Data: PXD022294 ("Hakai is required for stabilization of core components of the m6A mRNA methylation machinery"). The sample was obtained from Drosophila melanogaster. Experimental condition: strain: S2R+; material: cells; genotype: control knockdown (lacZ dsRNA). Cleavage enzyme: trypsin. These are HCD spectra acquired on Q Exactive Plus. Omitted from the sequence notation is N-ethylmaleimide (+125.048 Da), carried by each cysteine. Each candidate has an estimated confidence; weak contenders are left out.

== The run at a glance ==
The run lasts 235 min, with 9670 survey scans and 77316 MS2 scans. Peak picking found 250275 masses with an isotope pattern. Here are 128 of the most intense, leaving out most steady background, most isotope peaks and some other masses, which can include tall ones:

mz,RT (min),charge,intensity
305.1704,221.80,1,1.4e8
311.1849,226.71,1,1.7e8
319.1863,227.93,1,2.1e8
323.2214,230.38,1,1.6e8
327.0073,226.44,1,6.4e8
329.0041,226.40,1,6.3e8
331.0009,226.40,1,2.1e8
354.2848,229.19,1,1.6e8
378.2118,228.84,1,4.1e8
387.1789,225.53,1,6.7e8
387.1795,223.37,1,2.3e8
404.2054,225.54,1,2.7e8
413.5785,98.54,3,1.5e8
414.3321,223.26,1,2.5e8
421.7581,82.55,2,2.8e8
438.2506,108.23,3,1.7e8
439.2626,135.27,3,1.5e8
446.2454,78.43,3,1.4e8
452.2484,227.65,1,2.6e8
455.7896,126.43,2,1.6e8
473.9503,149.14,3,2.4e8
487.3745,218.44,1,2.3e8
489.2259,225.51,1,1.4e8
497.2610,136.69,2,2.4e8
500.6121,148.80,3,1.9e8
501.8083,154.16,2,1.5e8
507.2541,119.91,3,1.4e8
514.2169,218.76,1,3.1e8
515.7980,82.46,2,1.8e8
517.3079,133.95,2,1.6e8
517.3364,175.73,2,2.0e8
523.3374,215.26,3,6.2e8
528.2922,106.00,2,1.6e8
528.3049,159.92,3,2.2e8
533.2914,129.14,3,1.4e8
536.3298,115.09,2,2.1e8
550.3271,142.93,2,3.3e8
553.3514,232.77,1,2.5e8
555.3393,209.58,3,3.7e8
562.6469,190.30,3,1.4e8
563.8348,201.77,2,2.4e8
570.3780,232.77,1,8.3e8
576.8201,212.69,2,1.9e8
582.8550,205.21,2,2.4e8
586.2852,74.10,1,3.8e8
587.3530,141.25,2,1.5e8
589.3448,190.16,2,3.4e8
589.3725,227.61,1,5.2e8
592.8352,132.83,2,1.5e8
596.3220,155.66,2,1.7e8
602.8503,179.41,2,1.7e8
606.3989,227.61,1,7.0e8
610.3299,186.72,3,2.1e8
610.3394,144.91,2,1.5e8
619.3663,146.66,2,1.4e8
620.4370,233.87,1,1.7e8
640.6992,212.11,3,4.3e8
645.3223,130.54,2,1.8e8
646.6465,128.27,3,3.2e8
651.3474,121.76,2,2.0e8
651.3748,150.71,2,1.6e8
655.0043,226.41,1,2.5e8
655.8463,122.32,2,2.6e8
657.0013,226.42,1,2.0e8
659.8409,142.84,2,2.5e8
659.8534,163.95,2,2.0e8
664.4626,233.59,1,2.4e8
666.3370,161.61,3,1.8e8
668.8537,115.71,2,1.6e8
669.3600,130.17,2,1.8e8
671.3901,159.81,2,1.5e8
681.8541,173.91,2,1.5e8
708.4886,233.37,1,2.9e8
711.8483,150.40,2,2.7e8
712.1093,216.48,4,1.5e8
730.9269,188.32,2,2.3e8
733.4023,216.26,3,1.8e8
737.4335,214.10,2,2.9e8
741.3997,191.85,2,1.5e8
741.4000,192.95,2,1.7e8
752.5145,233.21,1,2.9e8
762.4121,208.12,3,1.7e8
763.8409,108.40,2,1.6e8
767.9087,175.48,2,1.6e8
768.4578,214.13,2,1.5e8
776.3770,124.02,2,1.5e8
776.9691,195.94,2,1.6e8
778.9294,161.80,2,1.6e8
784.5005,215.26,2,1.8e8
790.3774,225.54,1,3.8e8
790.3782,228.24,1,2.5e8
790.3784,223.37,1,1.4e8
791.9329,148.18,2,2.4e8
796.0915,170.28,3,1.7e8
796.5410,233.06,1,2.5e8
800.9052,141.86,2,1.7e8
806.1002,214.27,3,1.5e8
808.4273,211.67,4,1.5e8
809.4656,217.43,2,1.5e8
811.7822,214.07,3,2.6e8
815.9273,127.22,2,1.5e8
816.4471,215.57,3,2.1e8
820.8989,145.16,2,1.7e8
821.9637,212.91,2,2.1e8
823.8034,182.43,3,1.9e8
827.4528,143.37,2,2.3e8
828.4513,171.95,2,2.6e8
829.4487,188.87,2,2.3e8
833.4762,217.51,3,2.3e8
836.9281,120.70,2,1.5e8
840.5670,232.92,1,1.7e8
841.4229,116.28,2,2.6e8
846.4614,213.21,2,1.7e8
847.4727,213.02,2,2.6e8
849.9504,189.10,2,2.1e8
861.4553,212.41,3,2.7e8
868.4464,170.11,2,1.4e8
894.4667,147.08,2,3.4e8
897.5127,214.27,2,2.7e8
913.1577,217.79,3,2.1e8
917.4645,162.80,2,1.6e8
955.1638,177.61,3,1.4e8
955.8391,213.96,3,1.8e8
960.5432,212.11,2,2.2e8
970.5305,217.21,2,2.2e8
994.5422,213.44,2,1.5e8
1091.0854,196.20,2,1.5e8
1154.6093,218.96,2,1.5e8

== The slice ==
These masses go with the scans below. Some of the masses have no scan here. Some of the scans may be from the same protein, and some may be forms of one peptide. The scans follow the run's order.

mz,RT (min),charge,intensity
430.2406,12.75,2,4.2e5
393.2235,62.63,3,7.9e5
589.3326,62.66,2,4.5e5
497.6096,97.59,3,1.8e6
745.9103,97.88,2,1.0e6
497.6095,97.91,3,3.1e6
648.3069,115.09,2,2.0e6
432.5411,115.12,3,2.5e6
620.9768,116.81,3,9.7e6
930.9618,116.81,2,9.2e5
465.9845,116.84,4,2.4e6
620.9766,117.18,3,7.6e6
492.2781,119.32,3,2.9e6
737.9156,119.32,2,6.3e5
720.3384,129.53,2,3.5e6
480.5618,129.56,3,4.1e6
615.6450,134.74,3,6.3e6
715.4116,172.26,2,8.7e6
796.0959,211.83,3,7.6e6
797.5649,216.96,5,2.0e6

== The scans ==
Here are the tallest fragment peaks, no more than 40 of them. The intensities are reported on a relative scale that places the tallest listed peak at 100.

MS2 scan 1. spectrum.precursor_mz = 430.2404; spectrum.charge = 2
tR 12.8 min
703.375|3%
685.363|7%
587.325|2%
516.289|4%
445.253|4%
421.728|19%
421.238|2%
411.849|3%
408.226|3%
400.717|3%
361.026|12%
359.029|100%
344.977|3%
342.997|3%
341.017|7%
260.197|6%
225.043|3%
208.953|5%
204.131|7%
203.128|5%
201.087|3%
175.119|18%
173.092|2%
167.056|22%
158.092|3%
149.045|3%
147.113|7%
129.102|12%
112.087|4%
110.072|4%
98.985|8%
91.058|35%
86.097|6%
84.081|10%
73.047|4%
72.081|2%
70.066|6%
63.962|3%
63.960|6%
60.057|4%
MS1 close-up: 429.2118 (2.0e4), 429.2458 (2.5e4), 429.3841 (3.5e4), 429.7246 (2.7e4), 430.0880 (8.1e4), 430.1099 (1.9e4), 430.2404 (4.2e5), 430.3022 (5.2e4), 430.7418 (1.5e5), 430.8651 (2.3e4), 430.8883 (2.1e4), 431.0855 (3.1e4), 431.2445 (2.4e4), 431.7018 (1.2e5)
Annotation: 175.119 [y1 +R] | 703.375 [y6] | 685.363 [b6] | 158.092 [y1-17] | 421.238 [parent-18^2] | 421.728 [parent-17^2] | 86.097 [immonium L/I] | 112.087 [immonium R-17]
Proposed sequence: RANTLER
Reliability: very low, 30%
Also possible: none found
Source protein: Rho-associated protein kinase (Rok, Q9U779), if the peptide is right

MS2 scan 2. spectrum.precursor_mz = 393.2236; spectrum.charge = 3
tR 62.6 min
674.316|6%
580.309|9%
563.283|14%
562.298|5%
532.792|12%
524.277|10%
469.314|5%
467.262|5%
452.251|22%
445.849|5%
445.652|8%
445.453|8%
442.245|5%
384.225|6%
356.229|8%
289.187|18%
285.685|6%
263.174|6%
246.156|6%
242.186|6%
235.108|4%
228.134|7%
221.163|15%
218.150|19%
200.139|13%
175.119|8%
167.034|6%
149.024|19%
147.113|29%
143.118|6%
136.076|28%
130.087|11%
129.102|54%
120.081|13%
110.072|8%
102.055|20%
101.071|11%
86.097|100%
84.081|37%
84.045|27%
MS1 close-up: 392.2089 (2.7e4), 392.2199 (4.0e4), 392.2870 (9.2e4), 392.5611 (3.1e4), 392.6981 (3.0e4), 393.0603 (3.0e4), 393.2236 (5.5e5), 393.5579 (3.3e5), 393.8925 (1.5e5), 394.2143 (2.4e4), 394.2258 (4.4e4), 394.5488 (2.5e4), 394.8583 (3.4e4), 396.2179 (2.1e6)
Annotation: 147.113 [y1 +K] | 218.150 [y2 +A] | 289.187 [y3 +A] | 452.251 [y4 +Y] | 580.309 [y5 +Q] | 532.792 [y9^2] | 242.186 [b2 +LK] | 356.229 [b3 +N] | 469.314 [b4 +I] | 129.102 [y1-18] | 130.087 [y1-17] | 200.139 [y2-18] | 563.283 [y5-17] | 524.277 [y9-17^2] | 228.134 [internal-NI] | 235.108 [internal-YA] | 84.045 [immonium E-18] | 84.081 [immonium K-17] | 86.097 [immonium L/I] | 101.071 [immonium Q] | 102.055 [immonium E] | 136.076 [immonium Y]
Proposed sequence: LKNIEQYAAK
Reliability: very high, 99%
Also possible: none found
Source protein: Rho-associated protein kinase (Rok, Q9U779)

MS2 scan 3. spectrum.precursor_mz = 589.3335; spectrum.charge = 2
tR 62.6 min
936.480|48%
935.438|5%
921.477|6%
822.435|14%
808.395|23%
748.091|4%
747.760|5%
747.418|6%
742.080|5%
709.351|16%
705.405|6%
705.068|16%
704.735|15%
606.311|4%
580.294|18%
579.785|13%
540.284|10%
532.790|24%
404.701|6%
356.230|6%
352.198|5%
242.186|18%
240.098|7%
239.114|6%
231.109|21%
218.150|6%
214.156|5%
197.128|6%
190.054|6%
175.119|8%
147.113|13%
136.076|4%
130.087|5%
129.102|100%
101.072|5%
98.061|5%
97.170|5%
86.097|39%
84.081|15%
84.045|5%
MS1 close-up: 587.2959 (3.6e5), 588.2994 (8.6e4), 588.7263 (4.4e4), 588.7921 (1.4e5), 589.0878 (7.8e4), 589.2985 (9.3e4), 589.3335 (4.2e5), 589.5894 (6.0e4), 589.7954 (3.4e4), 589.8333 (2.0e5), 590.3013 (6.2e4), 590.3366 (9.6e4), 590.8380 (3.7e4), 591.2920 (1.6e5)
Same neutral mass as scan 2, in a different charge state and at about the same time. Shared peaks include scan 2's b2, b3, y1, y2 and y9^2.
Annotation: 147.113 [y1 +K] | 218.150 [y2 +A] | 709.351 [y6] | 822.435 [y7 +I] | 936.480 [y8 +N] | 532.790 [y9^2 +K] | 242.186 [b2 +LK] | 356.230 [b3 +N] | 129.102 [y1-18] | 130.087 [y1-17] | 84.045 [immonium E-18] | 84.081 [immonium K-17] | 86.097 [immonium L/I] | 101.072 [immonium Q] | 136.076 [immonium Y]
Proposed sequence: LKNIEQYAAK
Reliability: very high, 99%
Also possible: none found
Source protein: Rho-associated protein kinase (Rok, Q9U779)

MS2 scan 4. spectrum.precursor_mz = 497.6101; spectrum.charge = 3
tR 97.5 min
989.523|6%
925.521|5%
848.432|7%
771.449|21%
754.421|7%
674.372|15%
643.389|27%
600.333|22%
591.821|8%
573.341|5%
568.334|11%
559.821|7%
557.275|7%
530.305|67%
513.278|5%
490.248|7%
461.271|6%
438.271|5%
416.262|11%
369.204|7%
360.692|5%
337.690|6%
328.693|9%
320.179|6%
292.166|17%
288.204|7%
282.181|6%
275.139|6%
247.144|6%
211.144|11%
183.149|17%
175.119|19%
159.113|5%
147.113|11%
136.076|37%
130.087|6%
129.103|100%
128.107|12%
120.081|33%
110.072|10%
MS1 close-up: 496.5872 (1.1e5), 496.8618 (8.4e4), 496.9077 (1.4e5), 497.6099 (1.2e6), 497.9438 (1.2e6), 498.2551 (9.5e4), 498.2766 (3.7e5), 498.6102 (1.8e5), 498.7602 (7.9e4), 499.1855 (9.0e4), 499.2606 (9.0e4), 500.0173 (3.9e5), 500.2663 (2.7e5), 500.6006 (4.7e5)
Annotation: 175.119 [y1 +R] | 288.204 [y2 +L] | 416.262 [y3 +Q] | 530.305 [y4 +N] | 643.389 [y5 +I] | 771.449 [y6 +Q] | 989.523 [y8 +AM(ox)] | 600.333 [y10^2 +PL] | 292.166 [b2 +YK] | 573.341 [b5 +PLA] | 360.692 [b6^2 +M(ox)] | 848.432 [b7 +Q] | 513.278 [y4-17] | 754.421 [y6-17] | 925.521 [y8-64] | 568.334 [y10-64^2] | 591.821 [y10-17^2] | 275.139 [b2-17] | 183.149 [internal-PL-28] | 211.144 [internal-PL] | 282.181 [internal-PLA] | 557.275 [internal-PLAM(ox)Q] | 136.076 [immonium Y]
Proposed sequence: YKPLAM(ox)QINQLR
Reliability: very high, 99%
Also possible: none found
Source protein: Rho-associated protein kinase (Rok, Q9U779)

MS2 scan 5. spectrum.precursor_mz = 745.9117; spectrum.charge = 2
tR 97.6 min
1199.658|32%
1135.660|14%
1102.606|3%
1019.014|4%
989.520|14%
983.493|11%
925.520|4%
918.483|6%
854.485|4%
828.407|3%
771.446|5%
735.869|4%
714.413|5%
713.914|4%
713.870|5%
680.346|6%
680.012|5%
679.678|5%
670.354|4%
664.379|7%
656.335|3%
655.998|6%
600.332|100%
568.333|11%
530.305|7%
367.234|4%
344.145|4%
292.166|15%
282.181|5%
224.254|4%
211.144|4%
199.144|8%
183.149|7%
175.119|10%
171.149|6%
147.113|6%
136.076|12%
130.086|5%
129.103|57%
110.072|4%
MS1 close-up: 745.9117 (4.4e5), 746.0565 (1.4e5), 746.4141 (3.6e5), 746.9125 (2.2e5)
The same neutral mass as scan 4, at another charge and at about the same time. Shared peaks include that scan's b2, y1, y4, y6, y8 and y10^2.
Annotation: 175.119 [y1 +R] | 530.305 [y4 +NQL] | 771.446 [y6 +QI] | 918.483 [y7 +M(ox)] | 989.520 [y8 +A] | 1102.606 [y9 +L] | 1199.658 [y10 +P] | 600.332 [y10^2] | 664.379 [y11^2 +K] | 292.166 [b2 +YK] | 854.485 [y7-64] | 925.520 [y8-64] | 1135.660 [y10-64] | 568.333 [y10-64^2] | 713.914 [parent-64^2] | 183.149 [internal-PL-28] | 211.144 [internal-PL] | 282.181 [internal-PLA] | 136.076 [immonium Y] | 714.413 [parent-64^2 13C]
Proposed sequence: YKPLAM(ox)QINQLR
Reliability: very high, 99%
Also possible: none found
Source protein: Rho-associated protein kinase (Rok, Q9U779)

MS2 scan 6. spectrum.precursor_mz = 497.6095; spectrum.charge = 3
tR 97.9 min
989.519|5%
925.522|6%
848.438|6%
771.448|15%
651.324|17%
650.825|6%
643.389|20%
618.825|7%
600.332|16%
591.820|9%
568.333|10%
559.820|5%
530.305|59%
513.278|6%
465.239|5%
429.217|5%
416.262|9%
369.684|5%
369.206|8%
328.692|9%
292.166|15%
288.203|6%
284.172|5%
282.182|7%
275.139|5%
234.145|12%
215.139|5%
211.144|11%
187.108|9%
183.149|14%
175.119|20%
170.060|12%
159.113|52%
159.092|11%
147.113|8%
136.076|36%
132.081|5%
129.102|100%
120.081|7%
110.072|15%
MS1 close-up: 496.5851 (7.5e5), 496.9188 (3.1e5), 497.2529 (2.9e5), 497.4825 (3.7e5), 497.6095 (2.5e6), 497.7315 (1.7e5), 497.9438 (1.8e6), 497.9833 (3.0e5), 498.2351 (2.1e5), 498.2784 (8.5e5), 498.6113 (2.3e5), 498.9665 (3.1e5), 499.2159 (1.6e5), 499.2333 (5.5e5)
Same precursor as scan 4 and at about the same time. The peaks in common include that scan's y1, y2, y3, y4, y5, y6, y8 and y10^2.
Annotation: 175.119 [y1 +R] | 288.203 [y2 +L] | 416.262 [y3 +Q] | 530.305 [y4 +N] | 643.389 [y5 +I] | 771.448 [y6 +Q] | 989.519 [y8 +AM(ox)] | 600.332 [y10^2 +PL] | 292.166 [b2 +YK] | 848.438 [b7] | 513.278 [y4-17] | 925.522 [y8-64] | 568.333 [y10-64^2] | 591.820 [y10-17^2] | 275.139 [b2-17] | 282.182 [internal-PLA] | 429.217 [internal-PLAM(ox)] | 136.076 [immonium Y]
Proposed sequence: YKPLAM(ox)QINQLR
Reliability: very high, 99%
Also possible: none found
Source protein: Rho-associated protein kinase (Rok, Q9U779)

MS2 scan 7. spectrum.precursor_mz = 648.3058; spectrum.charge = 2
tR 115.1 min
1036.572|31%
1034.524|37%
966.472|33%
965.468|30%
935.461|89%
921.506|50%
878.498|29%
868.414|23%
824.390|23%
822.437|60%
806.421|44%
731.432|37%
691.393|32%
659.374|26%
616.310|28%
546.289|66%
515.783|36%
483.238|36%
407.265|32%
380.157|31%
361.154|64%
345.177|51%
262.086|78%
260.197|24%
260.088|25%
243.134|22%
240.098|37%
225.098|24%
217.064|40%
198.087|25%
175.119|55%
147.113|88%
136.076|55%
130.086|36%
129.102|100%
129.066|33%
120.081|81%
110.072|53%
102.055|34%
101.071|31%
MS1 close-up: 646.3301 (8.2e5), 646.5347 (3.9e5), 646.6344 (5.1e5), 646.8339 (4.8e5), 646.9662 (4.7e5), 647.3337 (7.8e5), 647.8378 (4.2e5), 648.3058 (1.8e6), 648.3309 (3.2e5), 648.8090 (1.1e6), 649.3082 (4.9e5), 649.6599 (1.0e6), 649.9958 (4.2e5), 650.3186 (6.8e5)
Annotation: 147.113 [y1 +K] | 260.197 [y2 +I] | 407.265 [y3 +F] | 691.393 [y5 +FH] | 806.421 [y6 +D] | 935.461 [y7 +E] | 1034.524 [y8 +V] | 262.086 [b2 +M(ox)N] | 361.154 [b3 +V] | 129.102 [y1-18] | 130.086 [y1-17] | 198.087 [b2-64] | 616.310 [parent-64^2] | 102.055 [immonium E] | 110.072 [immonium H] | 120.081 [immonium F]
Proposed sequence: M(ox)NVEDFHFIK
Reliability: very high, 99%
Also possible: none found
Source protein: Rho-associated protein kinase (Rok, Q9U779)

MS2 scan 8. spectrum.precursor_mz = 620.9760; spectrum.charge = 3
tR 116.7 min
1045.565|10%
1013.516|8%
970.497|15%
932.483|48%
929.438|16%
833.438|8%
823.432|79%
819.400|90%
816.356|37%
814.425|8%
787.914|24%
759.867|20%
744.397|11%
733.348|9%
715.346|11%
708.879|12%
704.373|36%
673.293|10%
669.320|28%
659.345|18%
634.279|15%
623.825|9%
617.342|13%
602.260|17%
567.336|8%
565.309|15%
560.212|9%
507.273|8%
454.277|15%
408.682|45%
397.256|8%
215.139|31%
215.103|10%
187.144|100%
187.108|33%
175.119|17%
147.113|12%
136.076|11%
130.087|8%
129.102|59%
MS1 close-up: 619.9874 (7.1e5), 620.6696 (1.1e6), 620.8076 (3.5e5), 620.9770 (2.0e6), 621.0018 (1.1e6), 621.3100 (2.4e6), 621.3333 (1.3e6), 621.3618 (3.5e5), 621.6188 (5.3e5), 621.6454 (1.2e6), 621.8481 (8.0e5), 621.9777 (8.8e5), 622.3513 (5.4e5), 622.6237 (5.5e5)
Annotation: 147.113 [y1 +K] | 397.256 [y3 +HL] | 454.277 [y4 +G] | 617.342 [y5 +Y] | 704.373 [y6 +S] | 819.400 [y7 +D] | 932.483 [y8 +L] | 1045.565 [y9 +L] | 759.867 [y13^2] | 215.103 [b2 +DV] | 669.320 [b6] | 816.356 [b7 +M(ox)] | 408.682 [b7^2] | 929.438 [b8 +L] | 129.102 [y1-18] | 130.087 [y1-17] | 187.108 [a2] | 136.076 [immonium Y]
Proposed sequence: DVKPDNM(ox)LLDSYGHLK
Reliability: very high, 99%
Also possible: none found
Source protein: Rho-associated protein kinase (Rok, Q9U779)

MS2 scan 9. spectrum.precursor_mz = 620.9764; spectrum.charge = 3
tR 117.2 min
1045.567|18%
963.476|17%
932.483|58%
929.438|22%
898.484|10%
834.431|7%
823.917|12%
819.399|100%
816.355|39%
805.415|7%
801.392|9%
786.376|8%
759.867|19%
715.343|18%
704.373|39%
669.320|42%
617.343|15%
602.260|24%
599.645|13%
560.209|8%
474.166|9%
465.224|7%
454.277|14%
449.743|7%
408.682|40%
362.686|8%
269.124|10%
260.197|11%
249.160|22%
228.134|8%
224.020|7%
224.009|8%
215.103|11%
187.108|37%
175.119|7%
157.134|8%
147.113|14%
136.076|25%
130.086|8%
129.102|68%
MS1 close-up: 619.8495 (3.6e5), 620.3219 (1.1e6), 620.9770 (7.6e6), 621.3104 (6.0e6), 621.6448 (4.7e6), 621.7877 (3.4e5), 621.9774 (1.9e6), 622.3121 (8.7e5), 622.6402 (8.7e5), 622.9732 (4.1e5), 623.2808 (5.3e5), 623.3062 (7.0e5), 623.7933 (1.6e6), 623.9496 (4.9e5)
The same precursor as scan 8 and at about the same time. Shared peaks include that scan's y1, y4, y5, y6, y7, y8, y9 and y13^2.
Annotation: 147.113 [y1 +K] | 260.197 [y2 +L] | 454.277 [y4 +GH] | 617.343 [y5 +Y] | 704.373 [y6 +S] | 819.399 [y7 +D] | 932.483 [y8 +L] | 1045.567 [y9 +L] | 759.867 [y13^2] | 823.917 [y14^2 +K] | 215.103 [b2 +DV] | 669.320 [b6] | 816.355 [b7 +M(ox)] | 408.682 [b7^2] | 929.438 [b8 +L] | 465.224 [b8^2] | 129.102 [y1-18] | 130.086 [y1-17] | 801.392 [y7-18] | 187.108 [a2] | 599.645 [parent-64^3] | 474.166 [internal-PDNM(ox)] | 136.076 [immonium Y]
Proposed sequence: DVKPDNM(ox)LLDSYGHLK
Reliability: very high, 99%
Also possible: none found
Source protein: Rho-associated protein kinase (Rok, Q9U779)

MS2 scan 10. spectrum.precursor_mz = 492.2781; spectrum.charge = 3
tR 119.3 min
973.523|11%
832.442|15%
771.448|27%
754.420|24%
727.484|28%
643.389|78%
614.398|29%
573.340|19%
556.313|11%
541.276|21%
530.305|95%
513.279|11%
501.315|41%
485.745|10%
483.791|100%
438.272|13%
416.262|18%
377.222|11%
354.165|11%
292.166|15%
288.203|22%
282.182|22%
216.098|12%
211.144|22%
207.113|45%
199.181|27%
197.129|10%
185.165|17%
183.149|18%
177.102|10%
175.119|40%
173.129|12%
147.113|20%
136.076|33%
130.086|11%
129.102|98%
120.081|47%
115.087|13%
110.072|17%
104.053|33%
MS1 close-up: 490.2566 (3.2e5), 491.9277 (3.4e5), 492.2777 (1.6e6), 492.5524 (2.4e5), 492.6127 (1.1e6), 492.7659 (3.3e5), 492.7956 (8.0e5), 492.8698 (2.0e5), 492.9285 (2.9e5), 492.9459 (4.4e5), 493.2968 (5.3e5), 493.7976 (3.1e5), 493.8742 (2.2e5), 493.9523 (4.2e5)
Compared with scan 6, the neutral mass is about 15.99 Da lighter. Shared peaks include scan 6's b2, y1, y2, y3, y4, y5 and y6. Shifted by that mass: scan 6's b7 to 832.442, y8 to 973.523.
Annotation: 175.119 [y1 +R] | 288.203 [y2 +L] | 416.262 [y3 +Q] | 530.305 [y4 +N] | 643.389 [y5 +I] | 771.448 [y6 +Q] | 973.523 [y8 +AM] | 292.166 [b2 +YK] | 573.340 [b5 +PLA] | 832.442 [b7 +MQ] | 513.279 [y4-17] | 754.420 [y6-17] | 556.313 [b5-17] | 183.149 [internal-PL-28] | 211.144 [internal-PL] | 282.182 [internal-PLA] | 104.053 [immonium M] | 136.076 [immonium Y]
Proposed sequence: YKPLAMQINQLR
Reliability: very high, 98%
Also possible: none found
Source protein: Rho-associated protein kinase (Rok, Q9U779)

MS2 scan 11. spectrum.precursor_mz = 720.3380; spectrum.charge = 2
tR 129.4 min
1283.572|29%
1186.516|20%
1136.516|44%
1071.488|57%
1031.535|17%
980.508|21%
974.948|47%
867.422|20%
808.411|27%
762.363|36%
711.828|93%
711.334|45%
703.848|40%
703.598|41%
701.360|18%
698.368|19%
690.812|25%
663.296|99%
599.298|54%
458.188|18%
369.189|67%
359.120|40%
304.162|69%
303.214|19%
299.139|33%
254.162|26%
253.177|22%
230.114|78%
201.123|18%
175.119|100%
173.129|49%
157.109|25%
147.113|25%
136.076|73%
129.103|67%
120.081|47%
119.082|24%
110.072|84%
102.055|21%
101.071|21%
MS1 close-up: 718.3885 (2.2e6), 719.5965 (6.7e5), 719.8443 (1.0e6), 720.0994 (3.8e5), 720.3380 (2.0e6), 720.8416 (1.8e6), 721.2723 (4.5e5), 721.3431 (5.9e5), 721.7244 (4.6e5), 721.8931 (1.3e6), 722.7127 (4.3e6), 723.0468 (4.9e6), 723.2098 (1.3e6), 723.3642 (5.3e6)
Annotation: 175.119 [y1 +R] | 304.162 [y2 +E] | 1071.488 [y8] | 1186.516 [y9 +D] | 1283.572 [y10 +P] | 254.162 [b2 +RP] | 369.189 [b3 +D] | 1136.516 [b9] | 157.109 [y1-18] | 711.334 [parent-18^2] | 711.828 [parent-17^2] | 102.055 [immonium E] | 120.081 [immonium F]
Proposed sequence: RPDSAFFWEER
Reliability: very high, 99%
Also possible: none found
Source protein: Rho-associated protein kinase (Rok, Q9U779)

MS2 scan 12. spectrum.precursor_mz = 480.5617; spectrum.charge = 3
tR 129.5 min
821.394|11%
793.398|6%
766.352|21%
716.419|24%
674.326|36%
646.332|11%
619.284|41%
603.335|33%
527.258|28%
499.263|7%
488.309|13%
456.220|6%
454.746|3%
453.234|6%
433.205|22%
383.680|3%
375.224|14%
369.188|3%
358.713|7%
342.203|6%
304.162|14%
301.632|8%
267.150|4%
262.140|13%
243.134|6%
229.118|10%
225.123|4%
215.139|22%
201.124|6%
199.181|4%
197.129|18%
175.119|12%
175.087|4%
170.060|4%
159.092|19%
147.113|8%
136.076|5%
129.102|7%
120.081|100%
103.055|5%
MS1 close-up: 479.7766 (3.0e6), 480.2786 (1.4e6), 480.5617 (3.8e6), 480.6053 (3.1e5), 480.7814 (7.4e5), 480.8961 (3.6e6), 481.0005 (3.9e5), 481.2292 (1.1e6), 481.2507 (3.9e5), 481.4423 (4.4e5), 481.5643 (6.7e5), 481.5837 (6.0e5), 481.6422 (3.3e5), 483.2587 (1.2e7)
The same neutral mass as scan 11, at another charge and at about the same time. Shared peaks include that scan's b3, y1 and y2.
Annotation: 175.119 [y1 +R] | 304.162 [y2 +E] | 433.205 [y3 +E] | 619.284 [y4 +W] | 766.352 [y5 +F] | 383.680 [y5^2] | 369.188 [b3 +RPD] | 456.220 [b4 +S] | 527.258 [b5 +A] | 674.326 [b6 +F] | 821.394 [b7 +F] | 301.632 [y4-17^2] | 499.263 [a5] | 646.332 [a6] | 793.398 [a7] | 120.081 [immonium F] | 159.092 [immonium W]
Proposed sequence: RPDSAFFWEER
Reliability: very high, 99%
Also possible: none found
Source protein: Rho-associated protein kinase (Rok, Q9U779)
Looks chimeric with: EIIDIIDK (2+), giving 147.113 [y1] | 243.134 [b2] | 262.140 [y2] | 375.224 [y3] | 488.309 [y4] | 603.335 [y5] | 716.419 [y6]

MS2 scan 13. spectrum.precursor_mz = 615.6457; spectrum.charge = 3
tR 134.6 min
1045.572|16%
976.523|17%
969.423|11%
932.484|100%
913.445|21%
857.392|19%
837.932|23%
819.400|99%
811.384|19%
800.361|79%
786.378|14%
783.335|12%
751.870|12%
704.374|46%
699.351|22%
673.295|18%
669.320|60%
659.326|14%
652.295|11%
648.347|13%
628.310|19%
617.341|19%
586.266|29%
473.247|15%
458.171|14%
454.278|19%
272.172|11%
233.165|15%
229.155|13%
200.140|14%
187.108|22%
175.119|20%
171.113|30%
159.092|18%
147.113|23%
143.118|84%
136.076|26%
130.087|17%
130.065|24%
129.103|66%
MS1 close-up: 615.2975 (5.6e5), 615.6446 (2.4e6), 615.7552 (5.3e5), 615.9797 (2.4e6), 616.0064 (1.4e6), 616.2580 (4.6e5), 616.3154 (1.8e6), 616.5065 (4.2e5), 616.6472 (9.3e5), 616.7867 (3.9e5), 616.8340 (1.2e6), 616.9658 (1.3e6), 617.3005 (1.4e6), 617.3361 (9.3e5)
Against scan 8, the neutral mass is about 15.99 Da lighter. Recurring here: scan 8's b6, y1, y4, y5, y6, y7, y8 and y9. Shifted by that mass, divided by the ion's charge: that scan's b7 to 800.361, b8 to 913.445, y13^2 to 751.870.
Annotation: 147.113 [y1 +K] | 454.278 [y4 +GHL] | 617.341 [y5 +Y] | 704.374 [y6 +S] | 819.400 [y7 +D] | 932.484 [y8 +L] | 1045.572 [y9 +L] | 751.870 [y13^2] | 669.320 [b6] | 800.361 [b7 +M] | 913.445 [b8 +L] | 129.103 [y1-18] | 130.087 [y1-17] | 652.295 [b6-17] | 783.335 [b7-17] | 187.108 [a2] | 458.171 [internal-PDNM] | 136.076 [immonium Y]
Proposed sequence: DVKPDNMLLDSYGHLK
Reliability: very high, 99%
Also possible: none found
Source protein: Rho-associated protein kinase (Rok, Q9U779)

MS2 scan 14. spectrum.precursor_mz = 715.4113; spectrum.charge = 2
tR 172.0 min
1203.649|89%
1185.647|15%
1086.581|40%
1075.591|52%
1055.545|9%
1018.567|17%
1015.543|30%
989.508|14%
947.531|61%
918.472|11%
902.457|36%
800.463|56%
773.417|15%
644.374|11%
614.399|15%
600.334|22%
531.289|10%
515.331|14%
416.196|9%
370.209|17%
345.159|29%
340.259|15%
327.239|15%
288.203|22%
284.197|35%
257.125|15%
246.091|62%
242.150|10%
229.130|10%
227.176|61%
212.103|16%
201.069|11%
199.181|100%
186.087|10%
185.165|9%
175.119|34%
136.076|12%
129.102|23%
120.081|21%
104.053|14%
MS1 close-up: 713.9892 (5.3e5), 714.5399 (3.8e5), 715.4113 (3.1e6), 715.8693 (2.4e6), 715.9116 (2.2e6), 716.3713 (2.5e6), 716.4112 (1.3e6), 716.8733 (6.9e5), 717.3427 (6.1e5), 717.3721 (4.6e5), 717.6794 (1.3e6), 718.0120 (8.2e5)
Annotation: 175.119 [y1 +R] | 515.331 [y4 +QLV] | 614.399 [y5 +V] | 800.463 [y7 +GE] | 947.531 [y8 +F] | 1018.567 [y9 +A] | 1075.591 [y10 +G] | 1203.649 [y12 +GA] | 227.176 [b2 +LI] | 284.197 [b3 +G] | 1185.647 [y12-18] | 199.181 [a2] | 186.087 [internal-GAG] | 242.150 [internal-QL] | 257.125 [internal-GAGA] | 120.081 [immonium F]
Proposed sequence: LIGAGAFGEVQLVR
Reliability: very high, 99%
Also possible: none found
Source protein: Rho-associated protein kinase (Rok, Q9U779)
Looks chimeric with: MNVALEELQDLR (2+), giving 246.091 [b2] | 288.203 [y2] | 345.159 [b3] | 416.196 [b4] | 531.289 [y4] | 644.374 [y5] | 773.417 [y6] | 902.457 [y7] | 1015.543 [y8] | 1086.581 [y9]

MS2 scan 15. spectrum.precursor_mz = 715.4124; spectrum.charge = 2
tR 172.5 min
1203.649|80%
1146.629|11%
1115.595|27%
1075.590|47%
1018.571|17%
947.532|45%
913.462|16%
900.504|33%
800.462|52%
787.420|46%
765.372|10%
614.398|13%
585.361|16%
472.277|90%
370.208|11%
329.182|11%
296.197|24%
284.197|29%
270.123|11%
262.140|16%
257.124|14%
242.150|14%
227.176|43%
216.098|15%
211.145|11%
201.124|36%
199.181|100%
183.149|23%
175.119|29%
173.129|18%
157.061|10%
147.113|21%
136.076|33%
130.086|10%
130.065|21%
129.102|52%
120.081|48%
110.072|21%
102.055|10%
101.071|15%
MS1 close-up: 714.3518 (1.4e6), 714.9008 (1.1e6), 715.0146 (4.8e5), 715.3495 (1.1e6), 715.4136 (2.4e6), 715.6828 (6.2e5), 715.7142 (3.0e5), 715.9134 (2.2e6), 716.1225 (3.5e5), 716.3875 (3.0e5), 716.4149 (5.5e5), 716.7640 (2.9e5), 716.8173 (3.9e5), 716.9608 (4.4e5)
Same precursor as scan 14 and at about the same time. The peaks in common include scan 14's b3, y1, y5, y7, y8, y9, y10 and y12.
Annotation: 175.119 [y1 +R] | 614.398 [y5] | 800.462 [y7 +GE] | 947.532 [y8 +F] | 1018.571 [y9 +A] | 1075.590 [y10 +G] | 1146.629 [y11 +A] | 1203.649 [y12 +G] | 227.176 [b2 +LI] | 284.197 [b3 +G] | 199.181 [a2] | 242.150 [internal-QL] | 257.124 [internal-GAGA] | 101.071 [immonium Q] | 102.055 [immonium E] | 120.081 [immonium F]
Proposed sequence: LIGAGAFGEVQLVR
Reliability: very high, 99%
Also possible: none found
Source protein: Rho-associated protein kinase (Rok, Q9U779)

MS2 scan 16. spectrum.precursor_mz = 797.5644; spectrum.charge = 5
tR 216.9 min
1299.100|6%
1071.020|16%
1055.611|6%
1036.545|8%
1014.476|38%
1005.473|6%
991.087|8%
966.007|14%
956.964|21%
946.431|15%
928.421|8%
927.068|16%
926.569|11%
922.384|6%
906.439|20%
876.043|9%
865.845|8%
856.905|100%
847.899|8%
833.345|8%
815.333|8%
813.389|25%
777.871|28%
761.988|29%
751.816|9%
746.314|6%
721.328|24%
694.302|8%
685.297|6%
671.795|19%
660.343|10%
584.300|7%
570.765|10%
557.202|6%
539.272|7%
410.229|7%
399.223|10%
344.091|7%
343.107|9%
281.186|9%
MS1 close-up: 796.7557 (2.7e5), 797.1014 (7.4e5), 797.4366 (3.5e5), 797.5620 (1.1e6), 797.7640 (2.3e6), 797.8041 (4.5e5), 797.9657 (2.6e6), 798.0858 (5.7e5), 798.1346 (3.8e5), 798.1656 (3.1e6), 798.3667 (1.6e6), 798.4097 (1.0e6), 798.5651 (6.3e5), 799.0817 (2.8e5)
Annotation: 399.223 [y6^2] | 570.765 [y8^2 +CD] | 671.795 [y10^2 +SD] | 721.328 [y11^2 +V] | 777.871 [y12^2 +L] | 813.389 [y13^2 +A] | 856.905 [y14^2 +S] | 906.439 [y15^2 +V] | 956.964 [y16^2 +T] | 1014.476 [y17^2 +D] | 1071.020 [y18^2 +L] | 1299.100 [y21^2 +DCL] | 746.314 [b6] | 833.345 [b7 +S] | 946.431 [b8 +I] | 694.302 [b11^2 +CNV] | 751.816 [b12^2 +D] | 865.845 [b13^2 +C] | 922.384 [b14^2 +L] | 847.899 [y14-18^2] | 1005.473 [y17-18^2] | 815.333 [b7-18] | 928.421 [b8-18] | 685.297 [b11-18^2] | 343.107 [internal-CN] | 344.091 [internal-DC] | 557.202 [internal-CNVD]
Proposed sequence: EM(ox)RDPTSICNVDCLLDTVSALVSDCDHESLRR
Reliability: very high, 99%
Also possible: none found
Source protein: Rho-associated protein kinase (Rok, Q9U779)

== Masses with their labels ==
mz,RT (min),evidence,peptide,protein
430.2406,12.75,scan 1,RANTLER (only a guess),"Rok, if the peptide is right"
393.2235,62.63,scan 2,LKNIEQYAAK,Rok
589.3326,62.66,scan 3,LKNIEQYAAK,Rok
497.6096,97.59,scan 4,YKPLAM(ox)QINQLR,Rok
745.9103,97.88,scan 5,YKPLAM(ox)QINQLR,Rok
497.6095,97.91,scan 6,YKPLAM(ox)QINQLR,Rok
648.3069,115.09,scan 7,M(ox)NVEDFHFIK,Rok
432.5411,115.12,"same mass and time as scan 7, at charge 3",M(ox)NVEDFHFIK,Rok
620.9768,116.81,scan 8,DVKPDNM(ox)LLDSYGHLK,Rok
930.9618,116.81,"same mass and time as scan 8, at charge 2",DVKPDNM(ox)LLDSYGHLK,Rok
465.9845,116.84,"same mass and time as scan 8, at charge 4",DVKPDNM(ox)LLDSYGHLK,Rok
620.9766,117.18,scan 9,DVKPDNM(ox)LLDSYGHLK,Rok
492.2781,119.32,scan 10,YKPLAMQINQLR,Rok
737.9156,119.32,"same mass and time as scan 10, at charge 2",YKPLAMQINQLR,Rok
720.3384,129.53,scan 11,RPDSAFFWEER,Rok
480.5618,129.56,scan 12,RPDSAFFWEER,Rok
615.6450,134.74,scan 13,DVKPDNMLLDSYGHLK,Rok
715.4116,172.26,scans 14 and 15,LIGAGAFGEVQLVR,Rok
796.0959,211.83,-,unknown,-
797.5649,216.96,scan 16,EM(ox)RDPTSICNVDCLLDTVSALVSDCDHESLRR,Rok

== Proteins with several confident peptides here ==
- Scans 2, 3, 4, 5, 6, 7, 8, 9, 10, 11, 12, 13, 14, 15 and 16: 7 peptides of Rho-associated protein kinase (Rok, Q9U779). These scans cover residues 28-105, 126-136 and 209-224 of its 1390 residues. Scan 1 may belong here too.